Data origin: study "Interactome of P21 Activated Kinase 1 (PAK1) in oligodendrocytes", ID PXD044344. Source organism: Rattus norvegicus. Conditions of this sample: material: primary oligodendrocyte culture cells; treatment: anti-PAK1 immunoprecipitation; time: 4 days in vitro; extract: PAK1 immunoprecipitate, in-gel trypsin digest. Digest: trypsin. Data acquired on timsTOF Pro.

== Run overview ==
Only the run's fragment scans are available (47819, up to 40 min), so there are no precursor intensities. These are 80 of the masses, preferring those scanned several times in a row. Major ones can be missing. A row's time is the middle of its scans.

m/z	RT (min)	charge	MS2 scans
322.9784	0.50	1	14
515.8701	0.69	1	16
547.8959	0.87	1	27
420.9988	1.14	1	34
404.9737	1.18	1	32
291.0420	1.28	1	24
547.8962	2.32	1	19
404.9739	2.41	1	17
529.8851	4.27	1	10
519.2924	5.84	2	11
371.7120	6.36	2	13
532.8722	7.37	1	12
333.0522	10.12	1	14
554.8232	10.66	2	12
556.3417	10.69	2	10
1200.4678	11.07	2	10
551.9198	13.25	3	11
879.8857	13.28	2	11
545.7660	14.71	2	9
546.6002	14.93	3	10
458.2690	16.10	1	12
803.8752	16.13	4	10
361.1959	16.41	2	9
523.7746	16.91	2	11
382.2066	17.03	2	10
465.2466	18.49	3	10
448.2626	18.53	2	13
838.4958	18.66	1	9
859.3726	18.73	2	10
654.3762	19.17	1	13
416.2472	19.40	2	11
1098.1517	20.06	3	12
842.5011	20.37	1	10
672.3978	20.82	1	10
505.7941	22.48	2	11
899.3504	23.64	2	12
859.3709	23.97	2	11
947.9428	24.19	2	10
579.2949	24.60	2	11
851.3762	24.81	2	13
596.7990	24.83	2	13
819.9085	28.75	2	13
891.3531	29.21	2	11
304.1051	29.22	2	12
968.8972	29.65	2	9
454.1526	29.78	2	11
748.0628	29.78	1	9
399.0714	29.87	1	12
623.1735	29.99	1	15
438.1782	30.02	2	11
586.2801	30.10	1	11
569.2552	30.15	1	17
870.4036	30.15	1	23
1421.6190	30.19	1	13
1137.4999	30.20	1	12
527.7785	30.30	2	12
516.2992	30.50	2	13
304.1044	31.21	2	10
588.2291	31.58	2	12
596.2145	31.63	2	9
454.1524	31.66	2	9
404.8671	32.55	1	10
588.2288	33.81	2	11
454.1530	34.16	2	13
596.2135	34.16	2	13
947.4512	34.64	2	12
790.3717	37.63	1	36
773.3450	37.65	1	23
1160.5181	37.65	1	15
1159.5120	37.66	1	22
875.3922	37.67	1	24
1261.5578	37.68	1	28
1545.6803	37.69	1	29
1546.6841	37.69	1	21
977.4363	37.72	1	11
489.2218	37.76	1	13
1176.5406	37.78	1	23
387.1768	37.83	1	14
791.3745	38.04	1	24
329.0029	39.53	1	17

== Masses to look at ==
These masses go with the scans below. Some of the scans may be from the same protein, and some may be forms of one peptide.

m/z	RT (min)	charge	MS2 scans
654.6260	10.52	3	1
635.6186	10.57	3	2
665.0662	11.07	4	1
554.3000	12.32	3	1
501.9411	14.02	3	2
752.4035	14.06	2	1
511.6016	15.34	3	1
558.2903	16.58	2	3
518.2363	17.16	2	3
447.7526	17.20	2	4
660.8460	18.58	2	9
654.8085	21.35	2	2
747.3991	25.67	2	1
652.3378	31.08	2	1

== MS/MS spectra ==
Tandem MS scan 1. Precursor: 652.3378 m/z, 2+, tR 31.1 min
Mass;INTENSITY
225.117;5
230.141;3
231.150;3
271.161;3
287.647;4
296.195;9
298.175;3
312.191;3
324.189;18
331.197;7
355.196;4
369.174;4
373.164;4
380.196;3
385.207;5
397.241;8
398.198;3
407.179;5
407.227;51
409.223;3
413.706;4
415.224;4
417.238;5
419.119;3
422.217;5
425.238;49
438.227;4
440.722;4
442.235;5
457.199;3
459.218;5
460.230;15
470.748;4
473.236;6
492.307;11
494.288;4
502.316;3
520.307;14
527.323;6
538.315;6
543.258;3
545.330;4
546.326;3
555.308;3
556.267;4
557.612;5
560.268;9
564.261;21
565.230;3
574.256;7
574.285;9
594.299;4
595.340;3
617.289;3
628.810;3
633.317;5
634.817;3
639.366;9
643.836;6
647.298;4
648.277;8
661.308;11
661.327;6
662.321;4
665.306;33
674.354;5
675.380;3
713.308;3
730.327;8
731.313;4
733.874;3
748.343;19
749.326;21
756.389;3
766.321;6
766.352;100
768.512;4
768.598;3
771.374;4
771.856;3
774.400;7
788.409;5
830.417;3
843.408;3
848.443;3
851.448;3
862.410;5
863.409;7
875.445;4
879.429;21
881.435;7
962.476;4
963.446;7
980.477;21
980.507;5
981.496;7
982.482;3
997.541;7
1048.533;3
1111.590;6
Ranking:
  [-17.0265]-QLVTITTKENSS, probability 99%
From: ARF GTPase-activating protein GIT2 (Git2, Q66H91)
Fragment ions:
| m/z | ion |
|---|---|
| 296.195 | a3 |
| 324.189 | b3 |
| 331.197 | int. TTK |
| 397.241 | a4 |
| 407.227 | b4-H2O |
| 425.238 | b4 |
| 459.218 | int. KENS |
| 520.307 | b5-H2O |
| 538.315 | b5 |
| 564.261 | y5 |
| 639.366 | b6 |
| 643.836 | precursor-NH3 2+ |
| 647.298 | y6-H2O |
| 648.277 | y6-NH3 |
| 665.306 | y6 |
| 748.343 | y7-H2O |
| 749.326 | y7-NH3 |
| 766.352 | y7 |
| 862.410 | y8-NH3 |
| 879.429 | y8 |
| 962.476 | y9-H2O |
| 963.446 | y9-NH3 |
| 980.477 | y9 |
| 980.507 | b9-NH3 |
| 997.541 | b9 |
| 1111.590 | b10 |

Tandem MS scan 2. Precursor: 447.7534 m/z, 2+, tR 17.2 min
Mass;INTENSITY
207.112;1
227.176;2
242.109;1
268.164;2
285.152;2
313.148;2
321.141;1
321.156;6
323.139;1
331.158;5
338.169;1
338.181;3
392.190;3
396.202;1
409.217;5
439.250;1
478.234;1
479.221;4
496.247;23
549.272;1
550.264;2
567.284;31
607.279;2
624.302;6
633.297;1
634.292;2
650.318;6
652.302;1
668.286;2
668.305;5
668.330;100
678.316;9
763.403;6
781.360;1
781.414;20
Ranking:
  LLTASAYR, probability 99%
From: ARF GTPase-activating protein GIT2 (Git2, Q66H91)
Fragment ions:
| m/z | ion |
|---|---|
| 227.176 | b2 |
| 321.156 | y2-NH3 |
| 331.158 | int. TASA |
| 338.181 | y2 |
| 392.190 | y3-NH3 |
| 409.217 | y3 |
| 478.234 | y4-H2O |
| 479.221 | y4-NH3 |
| 496.247 | y4 |
| 549.272 | y5-H2O |
| 550.264 | y5-NH3 |
| 567.284 | y5 |
| 650.318 | y6-H2O |
| 668.330 | y6 |
| 763.403 | y7-H2O |
| 781.414 | y7 |

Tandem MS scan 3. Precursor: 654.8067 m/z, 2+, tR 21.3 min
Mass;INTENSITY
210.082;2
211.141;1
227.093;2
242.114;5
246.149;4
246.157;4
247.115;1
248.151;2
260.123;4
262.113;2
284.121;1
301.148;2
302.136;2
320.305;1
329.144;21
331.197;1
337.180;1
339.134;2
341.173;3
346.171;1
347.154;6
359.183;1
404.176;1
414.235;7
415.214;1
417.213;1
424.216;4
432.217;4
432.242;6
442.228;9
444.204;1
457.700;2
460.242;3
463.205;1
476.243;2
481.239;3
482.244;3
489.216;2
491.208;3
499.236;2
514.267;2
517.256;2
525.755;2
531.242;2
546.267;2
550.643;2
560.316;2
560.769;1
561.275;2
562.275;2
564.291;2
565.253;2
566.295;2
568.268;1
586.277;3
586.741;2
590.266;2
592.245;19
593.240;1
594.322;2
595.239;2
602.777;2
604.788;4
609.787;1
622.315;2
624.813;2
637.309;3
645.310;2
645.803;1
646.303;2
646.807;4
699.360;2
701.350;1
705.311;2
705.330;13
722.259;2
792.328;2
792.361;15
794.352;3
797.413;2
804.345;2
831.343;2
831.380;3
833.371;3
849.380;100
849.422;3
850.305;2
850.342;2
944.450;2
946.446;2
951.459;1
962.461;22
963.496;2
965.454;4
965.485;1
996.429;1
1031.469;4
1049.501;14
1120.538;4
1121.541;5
Ranking:
  TSASIGSLC[+57.0215]ADAR, probability 99%
From: Myelin proteolipid protein (Plp1, P60203)
Fragment ions:
| m/z | ion |
|---|---|
| 242.114 | b3-H2O |
| 246.157 | y2 |
| 260.123 | b3 |
| 329.144 | b4-H2O |
| 347.154 | b4 |
| 432.217 | y4 |
| 432.242 | a5 |
| 442.228 | b5-H2O |
| 460.242 | b5 |
| 517.256 | b6 |
| 560.769 | y11 2+ |
| 561.275 | y11 2+ isotope |
| 586.277 | b7-H2O |
| 592.245 | y5 |
| 645.803 | precursor-H2O 2+ |
| 646.303 | precursor-NH3 2+ |
| 699.360 | b8-H2O |
| 705.330 | y6 |
| 792.361 | y7 |
| 831.380 | y8-H2O |
| 849.380 | y8 |
| 944.450 | y9-H2O |
| 962.461 | y9 |
| 1031.469 | y10-H2O |
| 1049.501 | y10 |
| 1120.538 | y11 |
| 1121.541 | y11 isotope |

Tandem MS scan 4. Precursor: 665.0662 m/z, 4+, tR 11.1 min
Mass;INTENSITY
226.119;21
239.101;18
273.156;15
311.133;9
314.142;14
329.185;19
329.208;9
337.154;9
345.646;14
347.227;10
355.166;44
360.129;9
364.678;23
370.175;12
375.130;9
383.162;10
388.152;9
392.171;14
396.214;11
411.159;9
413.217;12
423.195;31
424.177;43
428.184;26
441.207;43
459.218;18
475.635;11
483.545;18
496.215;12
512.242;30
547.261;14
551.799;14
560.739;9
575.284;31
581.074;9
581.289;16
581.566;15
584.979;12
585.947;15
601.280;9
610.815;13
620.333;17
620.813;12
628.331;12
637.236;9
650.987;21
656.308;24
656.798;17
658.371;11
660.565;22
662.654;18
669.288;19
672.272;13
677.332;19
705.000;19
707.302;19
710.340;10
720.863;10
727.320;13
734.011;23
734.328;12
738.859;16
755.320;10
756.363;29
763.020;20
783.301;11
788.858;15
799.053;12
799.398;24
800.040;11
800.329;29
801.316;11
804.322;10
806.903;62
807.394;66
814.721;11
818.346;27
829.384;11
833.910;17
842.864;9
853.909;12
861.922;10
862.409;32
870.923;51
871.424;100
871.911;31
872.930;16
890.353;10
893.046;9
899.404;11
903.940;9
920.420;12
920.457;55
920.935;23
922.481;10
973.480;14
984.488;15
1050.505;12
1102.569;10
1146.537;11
Ranking:
  QATASAC[+57.0215]QVQTASDHKDTVSHSSLK, probability 90%
From: ARF GTPase-activating protein GIT2 (Git2, Q66H91)
Fragment ions:
| m/z | ion |
|---|---|
| 273.156 | a3 |
| 347.227 | y3 |
| 355.166 | b4-NH3 |
| 411.159 | int. ASDH |
| 441.207 | b5-H2O |
| 459.218 | b5 |
| 496.215 | int. DHKD |
| 512.242 | b6-H2O |
| 610.815 | y11-H2O 2+ |
| 660.565 | precursor-H2O 4+ |
| 672.272 | b7-H2O |
| 677.332 | y12 2+ |
| 720.863 | y13 2+ |
| 756.363 | y14 2+ |
| 800.040 | b23 3+ |
| 800.329 | b8-H2O |
| 801.316 | b8-NH3 |
| 806.903 | y15 2+ |
| 818.346 | b8 |
| 861.922 | y16-H2O 2+ |
| 862.409 | y16-NH3 2+ |
| 870.923 | y16 2+ |
| 871.424 | y16 2+ isotope |
| 899.404 | b9-H2O |
| 920.457 | y17 2+ |
| 973.480 | y9 |
| 984.488 | y18 2+ |
| 1146.537 | b11 |

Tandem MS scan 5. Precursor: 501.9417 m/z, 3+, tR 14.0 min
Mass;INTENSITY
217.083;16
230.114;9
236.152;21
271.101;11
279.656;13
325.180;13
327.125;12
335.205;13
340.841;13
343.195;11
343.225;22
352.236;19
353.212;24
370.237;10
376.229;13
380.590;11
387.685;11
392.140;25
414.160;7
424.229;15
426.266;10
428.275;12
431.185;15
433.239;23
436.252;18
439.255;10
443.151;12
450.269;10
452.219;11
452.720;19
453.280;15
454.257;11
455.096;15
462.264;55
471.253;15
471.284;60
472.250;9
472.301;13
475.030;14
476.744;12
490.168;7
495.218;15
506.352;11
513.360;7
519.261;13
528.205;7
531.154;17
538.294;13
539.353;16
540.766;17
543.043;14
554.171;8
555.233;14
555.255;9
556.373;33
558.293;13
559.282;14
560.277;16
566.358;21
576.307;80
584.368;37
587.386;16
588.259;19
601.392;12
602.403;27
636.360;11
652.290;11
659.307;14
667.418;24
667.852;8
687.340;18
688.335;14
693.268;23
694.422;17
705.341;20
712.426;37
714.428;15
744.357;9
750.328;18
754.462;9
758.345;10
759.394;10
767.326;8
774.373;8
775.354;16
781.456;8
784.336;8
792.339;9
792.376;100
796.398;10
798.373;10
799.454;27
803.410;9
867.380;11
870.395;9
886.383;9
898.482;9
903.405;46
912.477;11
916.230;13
Ranking:
  KLQTLQSENSSLR, probability 99%
From: ARF GTPase-activating protein GIT2 (Git2, Q66H91)
Fragment ions:
| m/z | ion |
|---|---|
| 236.152 | b4 2+ |
| 279.656 | y5-H2O 2+ |
| 343.195 | int. LQT |
| 352.236 | b3-H2O |
| 353.212 | b3-NH3 |
| 370.237 | b3 |
| 387.685 | y7-H2O 2+ |
| 453.280 | b4-H2O |
| 454.257 | b4-NH3 |
| 462.264 | y4 |
| 471.253 | int. QTLQ |
| 471.284 | b4 |
| 556.373 | a5 |
| 558.293 | y5-H2O |
| 559.282 | y5-NH3 |
| 566.358 | b5-H2O |
| 576.307 | y5 |
| 584.368 | b5 |
| 687.340 | y6-H2O |
| 694.422 | b6-H2O |
| 705.341 | y6 |
| 712.426 | b6 |
| 774.373 | y7-H2O |
| 775.354 | y7-NH3 |
| 781.456 | b7-H2O |
| 792.376 | y7 |
| 799.454 | b7 |
| 903.405 | y8-NH3 |

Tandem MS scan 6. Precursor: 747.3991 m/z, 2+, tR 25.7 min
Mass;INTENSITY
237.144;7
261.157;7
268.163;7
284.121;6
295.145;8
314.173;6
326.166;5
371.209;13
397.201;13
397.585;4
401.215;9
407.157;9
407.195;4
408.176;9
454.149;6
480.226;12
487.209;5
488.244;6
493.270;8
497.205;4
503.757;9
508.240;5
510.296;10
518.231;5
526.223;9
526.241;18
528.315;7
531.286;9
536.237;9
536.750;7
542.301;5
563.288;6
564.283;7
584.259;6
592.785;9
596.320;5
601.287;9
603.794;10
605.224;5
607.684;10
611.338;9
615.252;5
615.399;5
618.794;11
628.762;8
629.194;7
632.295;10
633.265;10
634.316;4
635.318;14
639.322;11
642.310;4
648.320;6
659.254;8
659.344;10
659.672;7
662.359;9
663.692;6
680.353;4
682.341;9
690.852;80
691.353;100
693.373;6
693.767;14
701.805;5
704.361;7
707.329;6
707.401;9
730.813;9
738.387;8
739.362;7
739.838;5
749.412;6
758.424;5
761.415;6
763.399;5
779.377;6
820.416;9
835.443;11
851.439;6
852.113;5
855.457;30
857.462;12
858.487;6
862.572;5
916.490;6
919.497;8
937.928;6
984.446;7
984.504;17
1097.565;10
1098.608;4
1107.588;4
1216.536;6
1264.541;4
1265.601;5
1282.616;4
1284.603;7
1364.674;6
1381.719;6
Ranking:
  LPGELEPVQAAQNK, probability 99%
From: Eukaryotic translation initiation factor 3 subunit G (Eif3g, Q5RK09)
Fragment ions:
| m/z | ion |
|---|---|
| 261.157 | y2 |
| 268.163 | b3 |
| 284.121 | int. PGE |
| 326.166 | int. EPV |
| 397.201 | b4 |
| 510.296 | b5 |
| 531.286 | y5 |
| 611.338 | a6 |
| 639.322 | b6 |
| 642.310 | y6-NH3 |
| 659.344 | y6 |
| 682.341 | y13-NH3 2+ |
| 690.852 | y13 2+ |
| 691.353 | y13 2+ isotope |
| 738.387 | precursor-H2O 2+ |
| 758.424 | y7 |
| 835.443 | b8 |
| 855.457 | y8 |
| 984.504 | y9 |
| 1097.565 | y10 |

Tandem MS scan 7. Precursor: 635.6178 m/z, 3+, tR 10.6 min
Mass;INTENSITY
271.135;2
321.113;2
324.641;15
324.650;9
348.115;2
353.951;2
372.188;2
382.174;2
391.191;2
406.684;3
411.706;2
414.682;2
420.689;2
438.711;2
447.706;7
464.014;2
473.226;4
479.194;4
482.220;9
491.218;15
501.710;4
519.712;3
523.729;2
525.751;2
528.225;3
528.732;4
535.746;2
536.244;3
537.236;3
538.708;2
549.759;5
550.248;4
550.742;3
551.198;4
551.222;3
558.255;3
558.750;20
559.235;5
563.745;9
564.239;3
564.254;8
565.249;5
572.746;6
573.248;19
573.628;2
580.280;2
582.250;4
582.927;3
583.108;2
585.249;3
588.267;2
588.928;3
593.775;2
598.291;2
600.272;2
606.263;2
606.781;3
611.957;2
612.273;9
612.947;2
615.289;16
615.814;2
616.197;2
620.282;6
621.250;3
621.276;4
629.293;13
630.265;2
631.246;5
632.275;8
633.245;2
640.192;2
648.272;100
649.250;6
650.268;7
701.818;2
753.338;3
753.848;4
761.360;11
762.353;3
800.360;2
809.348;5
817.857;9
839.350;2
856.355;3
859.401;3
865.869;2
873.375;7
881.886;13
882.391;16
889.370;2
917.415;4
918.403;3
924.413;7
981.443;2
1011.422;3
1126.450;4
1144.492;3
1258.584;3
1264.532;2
Ranking:
  AAQENKHDSYIPC[+57.0215]SER, probability 99%
From: ARF GTPase-activating protein GIT2 (Git2, Q66H91)
Fragment ions:
| m/z | ion |
|---|---|
| 271.135 | b3 |
| 324.641 | y5 2+ |
| 372.188 | int. ENK |
| 382.174 | b4-H2O |
| 391.191 | y3 |
| 447.706 | b8 2+ |
| 482.220 | b9-H2O 2+ |
| 491.218 | b9 2+ |
| 551.222 | y4 |
| 563.745 | y9 2+ |
| 564.239 | b10-NH3 2+ |
| 572.746 | b10 2+ |
| 620.282 | b11-H2O 2+ |
| 629.293 | b11 2+ |
| 630.265 | y5-H2O |
| 631.246 | y5-NH3 |
| 632.275 | y10 2+ |
| 648.272 | y5 |
| 753.338 | y12 2+ |
| 761.360 | y6 |
| 762.353 | b7-NH3 |
| 809.348 | y13-NH3 2+ |
| 817.857 | y13 2+ |
| 865.869 | b15 2+ |
| 873.375 | y14-NH3 2+ |
| 881.886 | y14 2+ |
| 882.391 | y14 2+ isotope |
| 917.415 | y15 2+ |
| 924.413 | y7 |
| 981.443 | b9 |
| 1144.492 | b10 |

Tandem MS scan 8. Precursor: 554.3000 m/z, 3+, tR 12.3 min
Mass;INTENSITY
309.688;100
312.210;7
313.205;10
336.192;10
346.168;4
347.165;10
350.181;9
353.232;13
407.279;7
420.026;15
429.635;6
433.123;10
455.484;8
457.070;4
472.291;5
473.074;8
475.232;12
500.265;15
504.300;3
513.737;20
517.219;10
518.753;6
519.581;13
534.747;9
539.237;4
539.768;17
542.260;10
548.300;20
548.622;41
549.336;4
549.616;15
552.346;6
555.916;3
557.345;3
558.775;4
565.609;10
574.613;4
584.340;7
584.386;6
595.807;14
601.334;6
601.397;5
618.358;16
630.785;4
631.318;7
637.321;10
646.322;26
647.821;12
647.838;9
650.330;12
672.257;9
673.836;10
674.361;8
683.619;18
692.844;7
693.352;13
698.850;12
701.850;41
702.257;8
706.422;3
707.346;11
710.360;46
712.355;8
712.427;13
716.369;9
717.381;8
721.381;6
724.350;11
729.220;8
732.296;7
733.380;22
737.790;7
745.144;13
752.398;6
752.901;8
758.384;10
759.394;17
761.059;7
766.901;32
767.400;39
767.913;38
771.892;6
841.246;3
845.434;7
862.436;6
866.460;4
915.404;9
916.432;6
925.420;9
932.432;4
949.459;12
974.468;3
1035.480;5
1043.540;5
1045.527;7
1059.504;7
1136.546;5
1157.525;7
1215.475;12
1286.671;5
Ranking:
  KLQTLQSEN[+0.9840]SSLRR, probability 99%
From: ARF GTPase-activating protein GIT2 (Git2, Q66H91)
Fragment ions:
| m/z | ion |
|---|---|
| 309.688 | y5 2+ |
| 475.232 | y8 2+ |
| 548.300 | precursor-H2O 3+ |
| 548.622 | precursor-NH3 3+ |
| 584.386 | b5 |
| 595.807 | y10 2+ |
| 601.334 | y5-NH3 |
| 618.358 | y5 |
| 637.321 | y11-H2O 2+ |
| 646.322 | y11 2+ |
| 701.850 | y12-NH3 2+ |
| 710.360 | y12 2+ |
| 712.427 | b6 |
| 716.369 | y6-NH3 |
| 758.384 | y13-NH3 2+ |
| 766.901 | y13 2+ |
| 767.400 | y13 2+ isotope |
| 862.436 | y7 |
| 932.432 | y8-NH3 |
| 949.459 | y8 |
| 1043.540 | b9 |
| 1059.504 | y9-H2O |

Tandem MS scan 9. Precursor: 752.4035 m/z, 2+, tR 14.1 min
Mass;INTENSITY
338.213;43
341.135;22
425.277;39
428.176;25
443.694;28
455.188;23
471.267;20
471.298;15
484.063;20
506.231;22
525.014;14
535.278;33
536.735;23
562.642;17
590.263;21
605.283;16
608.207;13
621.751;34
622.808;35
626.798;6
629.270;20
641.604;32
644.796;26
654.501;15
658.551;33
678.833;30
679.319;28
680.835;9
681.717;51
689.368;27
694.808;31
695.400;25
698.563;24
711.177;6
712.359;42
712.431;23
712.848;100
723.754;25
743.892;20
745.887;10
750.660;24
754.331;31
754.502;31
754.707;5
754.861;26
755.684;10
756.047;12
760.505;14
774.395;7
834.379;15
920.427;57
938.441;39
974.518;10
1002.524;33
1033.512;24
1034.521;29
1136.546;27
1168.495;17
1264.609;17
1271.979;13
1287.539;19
Ranking:
  KLQTLQSENSSLR, probability 90%
From: ARF GTPase-activating protein GIT2 (Git2, Q66H91)
Fragment ions:
| m/z | ion |
|---|---|
| 471.298 | b4 |
| 622.808 | y11-H2O 2+ |
| 695.400 | b6-NH3 |
| 712.431 | b6 |
| 743.892 | precursor-NH3 2+ |
| 920.427 | y8 |
| 1033.512 | y9 |
| 1034.521 | y9 isotope |

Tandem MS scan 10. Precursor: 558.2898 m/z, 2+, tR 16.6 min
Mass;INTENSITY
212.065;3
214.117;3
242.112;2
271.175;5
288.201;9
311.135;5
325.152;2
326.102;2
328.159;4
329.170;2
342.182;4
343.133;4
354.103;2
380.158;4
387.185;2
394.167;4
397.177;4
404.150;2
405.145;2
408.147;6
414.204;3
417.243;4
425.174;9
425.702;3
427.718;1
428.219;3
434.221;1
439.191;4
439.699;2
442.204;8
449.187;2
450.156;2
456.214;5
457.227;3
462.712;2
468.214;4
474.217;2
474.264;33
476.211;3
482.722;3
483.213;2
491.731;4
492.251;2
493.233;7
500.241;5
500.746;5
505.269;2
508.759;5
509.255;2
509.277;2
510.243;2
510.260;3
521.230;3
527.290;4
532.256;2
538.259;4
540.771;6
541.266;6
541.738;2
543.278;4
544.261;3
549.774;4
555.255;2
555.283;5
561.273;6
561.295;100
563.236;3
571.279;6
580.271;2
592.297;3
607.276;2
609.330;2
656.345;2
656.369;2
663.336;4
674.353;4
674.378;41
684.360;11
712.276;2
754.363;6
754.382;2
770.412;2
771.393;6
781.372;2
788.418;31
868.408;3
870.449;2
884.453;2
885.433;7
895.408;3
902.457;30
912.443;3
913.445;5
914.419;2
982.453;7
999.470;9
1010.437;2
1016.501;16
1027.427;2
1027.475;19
Ranking:
  VNNNLSGELR, probability 99%
From: ARF GTPase-activating protein GIT2 (Git2, Q66H91)
Fragment ions:
| m/z | ion |
|---|---|
| 214.117 | b2 |
| 271.175 | y2-NH3 |
| 288.201 | y2 |
| 311.135 | b3-NH3 |
| 328.159 | b3 |
| 343.133 | int. NNN |
| 387.185 | int. LSGE |
| 414.204 | a4 |
| 417.243 | y3 |
| 425.174 | b4-NH3 |
| 442.204 | b4 |
| 456.214 | int. NNNL |
| 474.264 | y4 |
| 500.241 | y9-NH3 2+ |
| 500.746 | y9-NH3 2+ isotope |
| 508.759 | y9 2+ |
| 527.290 | a5 |
| 538.259 | b5-NH3 |
| 543.278 | y5-H2O |
| 549.774 | precursor-NH3 2+ |
| 555.283 | b5 |
| 561.295 | y5 |
| 656.369 | y6-H2O |
| 674.378 | y6 |
| 770.412 | y7-H2O |
| 771.393 | y7-NH3 |
| 788.418 | y7 |
| 884.453 | y8-H2O |
| 885.433 | y8-NH3 |
| 902.457 | y8 |
| 999.470 | y9-NH3 |
| 1016.501 | y9 |

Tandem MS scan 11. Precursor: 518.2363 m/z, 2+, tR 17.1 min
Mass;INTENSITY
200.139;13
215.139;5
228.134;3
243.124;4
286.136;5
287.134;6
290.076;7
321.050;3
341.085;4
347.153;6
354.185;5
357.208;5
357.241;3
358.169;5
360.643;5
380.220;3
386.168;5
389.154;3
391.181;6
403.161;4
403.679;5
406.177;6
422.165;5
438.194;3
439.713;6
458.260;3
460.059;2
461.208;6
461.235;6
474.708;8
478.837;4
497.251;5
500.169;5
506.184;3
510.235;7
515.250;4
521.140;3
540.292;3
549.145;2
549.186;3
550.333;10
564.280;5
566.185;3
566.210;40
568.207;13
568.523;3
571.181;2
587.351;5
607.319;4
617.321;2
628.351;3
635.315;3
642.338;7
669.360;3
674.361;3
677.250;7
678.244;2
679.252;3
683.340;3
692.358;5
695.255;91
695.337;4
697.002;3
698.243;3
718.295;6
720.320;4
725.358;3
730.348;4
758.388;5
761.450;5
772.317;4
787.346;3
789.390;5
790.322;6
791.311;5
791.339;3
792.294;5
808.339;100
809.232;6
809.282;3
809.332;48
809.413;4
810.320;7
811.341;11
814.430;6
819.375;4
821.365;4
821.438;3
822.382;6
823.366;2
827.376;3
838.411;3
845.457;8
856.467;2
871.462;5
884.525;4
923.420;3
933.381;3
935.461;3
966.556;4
Ranking:
  [+57.0215]-GLLEC[+57.0215]C[+57.0215]AR, probability 60%
From: Myelin proteolipid protein (Plp1, P60203), if the peptide is right
Fragment ions:
| m/z | ion |
|---|---|
| 200.139 | a2 |
| 228.134 | b2 |
| 389.154 | y3-NH3 |
| 403.161 | int. LEC[+57.0215] |
| 406.177 | y3 |
| 461.208 | y7 2+ |
| 549.186 | y4-NH3 |
| 566.210 | y4 |
| 677.250 | y5-H2O |
| 678.244 | y5-NH3 |
| 695.255 | y5 |
| 772.317 | b6-H2O |
| 790.322 | b6 |
| 791.311 | y6-NH3 |
| 808.339 | y6 |

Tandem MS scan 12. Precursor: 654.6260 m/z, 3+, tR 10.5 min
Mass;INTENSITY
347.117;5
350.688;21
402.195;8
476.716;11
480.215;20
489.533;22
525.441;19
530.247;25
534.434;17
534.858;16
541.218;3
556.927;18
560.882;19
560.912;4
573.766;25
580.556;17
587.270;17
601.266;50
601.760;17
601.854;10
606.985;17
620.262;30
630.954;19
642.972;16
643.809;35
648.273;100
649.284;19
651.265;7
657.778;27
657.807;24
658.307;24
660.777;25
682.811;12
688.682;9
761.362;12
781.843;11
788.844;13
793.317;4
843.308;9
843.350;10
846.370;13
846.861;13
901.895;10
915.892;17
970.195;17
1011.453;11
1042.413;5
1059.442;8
Ranking:
  AAQENKH[+57.0215]DSYIPC[+57.0215]SER, probability 35%
From: ARF GTPase-activating protein GIT2 (Git2, Q66H91), if the peptide is right
Fragment ions:
| m/z | ion |
|---|---|
| 601.266 | b10 2+ |
| 648.273 | y5 |
| 649.284 | b11-NH3 2+ |
| 657.807 | b11 2+ |
| 658.307 | b11 2+ isotope |
| 660.777 | y10 2+ |
| 761.362 | y6 |
| 781.843 | y12 2+ |
| 846.370 | y13 2+ |
| 901.895 | y14-NH3 2+ |
| 1011.453 | y8 |

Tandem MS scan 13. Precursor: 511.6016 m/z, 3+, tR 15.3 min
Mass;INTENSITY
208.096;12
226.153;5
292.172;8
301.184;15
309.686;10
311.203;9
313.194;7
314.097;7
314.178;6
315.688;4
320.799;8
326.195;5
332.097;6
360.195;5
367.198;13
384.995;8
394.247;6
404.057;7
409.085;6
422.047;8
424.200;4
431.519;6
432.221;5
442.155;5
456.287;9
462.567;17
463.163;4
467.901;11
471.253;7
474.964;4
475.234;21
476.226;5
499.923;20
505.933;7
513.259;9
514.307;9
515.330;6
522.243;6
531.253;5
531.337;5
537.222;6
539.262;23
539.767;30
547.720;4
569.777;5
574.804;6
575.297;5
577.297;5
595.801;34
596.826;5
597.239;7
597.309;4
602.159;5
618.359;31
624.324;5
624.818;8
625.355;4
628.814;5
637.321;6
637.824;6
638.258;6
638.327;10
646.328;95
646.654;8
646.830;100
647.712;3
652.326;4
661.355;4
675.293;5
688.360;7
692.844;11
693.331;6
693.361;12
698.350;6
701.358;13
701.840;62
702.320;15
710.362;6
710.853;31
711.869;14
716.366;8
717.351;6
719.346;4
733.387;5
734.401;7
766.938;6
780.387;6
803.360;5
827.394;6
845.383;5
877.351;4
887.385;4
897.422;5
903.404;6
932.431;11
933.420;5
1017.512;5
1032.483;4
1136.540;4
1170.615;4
Compared with scan 8, the neutral mass is about 128.10 Da lighter. The peaks in common include scan 8's y5, y5 2+, y8 2+, y10 2+, y11 2+ and y12 2+. Shifted by that mass: that scan's b5 to 456.287 (b4 here).
Ranking:
  LQTLQSEN[+0.9840]SSLRR, probability 99%
From: ARF GTPase-activating protein GIT2 (Git2, Q66H91)
Fragment ions:
| m/z | ion |
|---|---|
| 309.686 | y5 2+ |
| 367.198 | y6 2+ |
| 456.287 | b4 |
| 471.253 | int. QTLQ |
| 475.234 | y8 2+ |
| 505.933 | precursor-NH3 3+ |
| 514.307 | y4-NH3 |
| 531.337 | y4 |
| 539.262 | y9 2+ |
| 539.767 | y9 2+ isotope |
| 595.801 | y10 2+ |
| 618.359 | y5 |
| 637.321 | y11-H2O 2+ |
| 637.824 | y11-NH3 2+ |
| 646.328 | y11 2+ |
| 646.830 | y11 2+ isotope |
| 701.358 | y12-H2O 2+ |
| 701.840 | y12-NH3 2+ |
| 710.362 | y12 2+ |
| 716.366 | y6-NH3 |
| 733.387 | y6 |
| 897.422 | b8-H2O |
| 932.431 | y8-NH3 |

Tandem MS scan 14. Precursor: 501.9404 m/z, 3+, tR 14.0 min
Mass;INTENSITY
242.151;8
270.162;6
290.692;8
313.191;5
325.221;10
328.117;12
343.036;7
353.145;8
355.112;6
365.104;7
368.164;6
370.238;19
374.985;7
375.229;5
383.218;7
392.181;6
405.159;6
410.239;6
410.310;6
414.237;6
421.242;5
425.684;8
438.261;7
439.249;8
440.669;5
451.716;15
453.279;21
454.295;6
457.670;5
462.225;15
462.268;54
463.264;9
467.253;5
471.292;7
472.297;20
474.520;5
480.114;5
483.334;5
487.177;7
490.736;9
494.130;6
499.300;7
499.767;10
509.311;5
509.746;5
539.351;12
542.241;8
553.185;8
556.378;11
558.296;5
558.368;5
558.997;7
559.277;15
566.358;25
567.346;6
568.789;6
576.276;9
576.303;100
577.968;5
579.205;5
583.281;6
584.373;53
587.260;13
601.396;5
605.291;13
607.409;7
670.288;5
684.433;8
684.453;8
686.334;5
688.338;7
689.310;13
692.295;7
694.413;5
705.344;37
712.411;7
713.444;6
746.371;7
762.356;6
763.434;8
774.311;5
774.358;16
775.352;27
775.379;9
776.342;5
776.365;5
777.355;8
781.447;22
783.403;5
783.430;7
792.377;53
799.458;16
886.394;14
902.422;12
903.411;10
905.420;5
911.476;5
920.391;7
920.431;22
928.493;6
Same precursor as scan 5 and at about the same time. Shared peaks include scan 5's b3, b4, b5, b7, y4, y5, y6 and y7.
Ranking:
  KLQTLQSENSSLR, probability 99%
From: ARF GTPase-activating protein GIT2 (Git2, Q66H91)
Fragment ions:
| m/z | ion |
|---|---|
| 370.238 | b3 |
| 375.229 | y3 |
| 451.716 | y8-H2O 2+ |
| 453.279 | b4-H2O |
| 462.268 | y4 |
| 471.292 | b4 |
| 556.378 | a5 |
| 558.296 | y5-H2O |
| 559.277 | y5-NH3 |
| 566.358 | b5-H2O |
| 567.346 | b5-NH3 |
| 576.303 | y5 |
| 584.373 | b5 |
| 688.338 | y6-NH3 |
| 694.413 | b6-H2O |
| 705.344 | y6 |
| 774.358 | y7-H2O |
| 775.352 | y7-NH3 |
| 781.447 | b7-H2O |
| 792.377 | y7 |
| 799.458 | b7 |
| 902.422 | y8-H2O |
| 903.411 | y8-NH3 |
| 911.476 | b8-NH3 |
| 920.431 | y8 |
| 928.493 | b8 |

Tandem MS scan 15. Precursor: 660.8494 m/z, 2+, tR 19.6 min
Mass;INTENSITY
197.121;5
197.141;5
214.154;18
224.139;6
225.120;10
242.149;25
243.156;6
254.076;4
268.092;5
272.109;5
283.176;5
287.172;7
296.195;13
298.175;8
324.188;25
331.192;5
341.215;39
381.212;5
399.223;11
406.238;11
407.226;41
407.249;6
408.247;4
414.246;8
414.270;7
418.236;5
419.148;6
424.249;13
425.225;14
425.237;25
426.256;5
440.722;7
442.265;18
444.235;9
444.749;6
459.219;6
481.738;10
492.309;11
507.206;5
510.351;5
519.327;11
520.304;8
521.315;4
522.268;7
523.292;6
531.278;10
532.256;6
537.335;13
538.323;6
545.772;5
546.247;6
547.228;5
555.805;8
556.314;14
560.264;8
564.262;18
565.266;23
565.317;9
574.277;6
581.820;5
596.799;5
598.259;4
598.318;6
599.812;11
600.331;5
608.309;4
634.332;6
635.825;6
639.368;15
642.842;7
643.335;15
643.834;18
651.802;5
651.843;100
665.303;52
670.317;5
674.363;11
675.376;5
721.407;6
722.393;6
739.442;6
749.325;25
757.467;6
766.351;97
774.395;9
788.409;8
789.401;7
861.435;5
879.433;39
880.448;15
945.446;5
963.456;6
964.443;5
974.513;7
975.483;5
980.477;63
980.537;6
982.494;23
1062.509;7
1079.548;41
Relative to scan 1, the neutral mass is about 17.02 Da heavier. The peaks in common include scan 1's y5, y6, y7, y8 and y9. Shifted by that mass: scan 1's b3 to 341.215, b4 to 442.265.
Ranking:
  QLVTITTKENSS, probability 99%
From: ARF GTPase-activating protein GIT2 (Git2, Q66H91)
Fragment ions:
| m/z | ion |
|---|---|
| 214.154 | a2 |
| 224.139 | b2-H2O |
| 225.120 | b2-NH3 |
| 242.149 | b2 |
| 324.188 | b3-NH3 |
| 341.215 | b3 |
| 414.270 | a4 |
| 424.249 | b4-H2O |
| 425.237 | b4-NH3 |
| 442.265 | b4 |
| 459.219 | int. KENS |
| 481.738 | y9-H2O 2+ |
| 531.278 | y10-H2O 2+ |
| 537.335 | b5-H2O |
| 538.323 | b5-NH3 |
| 546.247 | y5-H2O |
| 547.228 | y5-NH3 |
| 555.805 | b10-H2O 2+ |
| 564.262 | y5 |
| 599.812 | b11-NH3 2+ |
| 639.368 | b6-NH3 |
| 651.843 | precursor-H2O 2+ |
| 665.303 | y6 |
| 749.325 | y7-NH3 |
| 766.351 | y7 |
| 879.433 | y8 |
| 963.456 | y9-NH3 |
| 980.477 | y9 |
| 1079.548 | y10 |

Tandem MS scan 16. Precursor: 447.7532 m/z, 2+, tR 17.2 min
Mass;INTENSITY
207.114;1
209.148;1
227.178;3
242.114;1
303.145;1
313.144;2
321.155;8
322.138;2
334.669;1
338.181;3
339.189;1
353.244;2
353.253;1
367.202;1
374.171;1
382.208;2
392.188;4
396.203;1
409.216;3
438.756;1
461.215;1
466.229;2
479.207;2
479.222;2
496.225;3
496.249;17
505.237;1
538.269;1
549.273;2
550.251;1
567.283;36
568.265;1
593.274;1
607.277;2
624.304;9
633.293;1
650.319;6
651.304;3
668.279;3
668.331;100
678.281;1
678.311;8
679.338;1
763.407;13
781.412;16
Same precursor as scan 2 and at about the same time. Shared peaks include that scan's b2, y2, y3, y4, y5, y6 and y7.
Ranking:
  LLTASAYR, probability 99%
From: ARF GTPase-activating protein GIT2 (Git2, Q66H91)
Fragment ions:
| m/z | ion |
|---|---|
| 227.178 | b2 |
| 321.155 | y2-NH3 |
| 322.138 | int. SAY |
| 334.669 | y6 2+ |
| 338.181 | y2 |
| 382.208 | y7-H2O 2+ |
| 392.188 | y3-NH3 |
| 409.216 | y3 |
| 479.222 | y4-NH3 |
| 496.249 | y4 |
| 549.273 | y5-H2O |
| 550.251 | y5-NH3 |
| 567.283 | y5 |
| 650.319 | y6-H2O |
| 651.304 | y6-NH3 |
| 668.331 | y6 |
| 763.407 | y7-H2O |
| 781.412 | y7 |

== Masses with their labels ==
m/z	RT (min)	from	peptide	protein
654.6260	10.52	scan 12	AAQENKH[+57.0215]DSYIPC[+57.0215]SER (only a guess)	Git2, if the peptide is right
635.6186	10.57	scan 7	AAQENKHDSYIPC[+57.0215]SER	Git2
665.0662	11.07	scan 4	QATASAC[+57.0215]QVQTASDHKDTVSHSSLK	Git2
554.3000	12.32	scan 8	KLQTLQSEN[+0.9840]SSLRR	Git2
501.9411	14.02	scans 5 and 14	KLQTLQSENSSLR	Git2
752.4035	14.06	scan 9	KLQTLQSENSSLR	Git2
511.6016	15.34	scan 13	LQTLQSEN[+0.9840]SSLRR	Git2
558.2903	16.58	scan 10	VNNNLSGELR	Git2
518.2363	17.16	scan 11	[+57.0215]-GLLEC[+57.0215]C[+57.0215]AR (uncertain)	Plp1, if the peptide is right
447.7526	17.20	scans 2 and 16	LLTASAYR	Git2
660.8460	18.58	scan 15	QLVTITTKENSS	Git2
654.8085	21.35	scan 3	TSASIGSLC[+57.0215]ADAR	Plp1
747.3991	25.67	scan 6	LPGELEPVQAAQNK	Eif3g
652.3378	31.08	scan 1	[-17.0265]-QLVTITTKENSS	Git2

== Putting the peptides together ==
- Scans 1, 2, 4, 5, 7, 8, 9, 10, 13, 14, 15 and 16: 8 peptides of ARF GTPase-activating protein GIT2 (Git2, Q66H91). These scans cover residues 450-459, 464-502, 660-675, 702-709 and 748-759 of its 759 residues. Scan 12 may belong here too.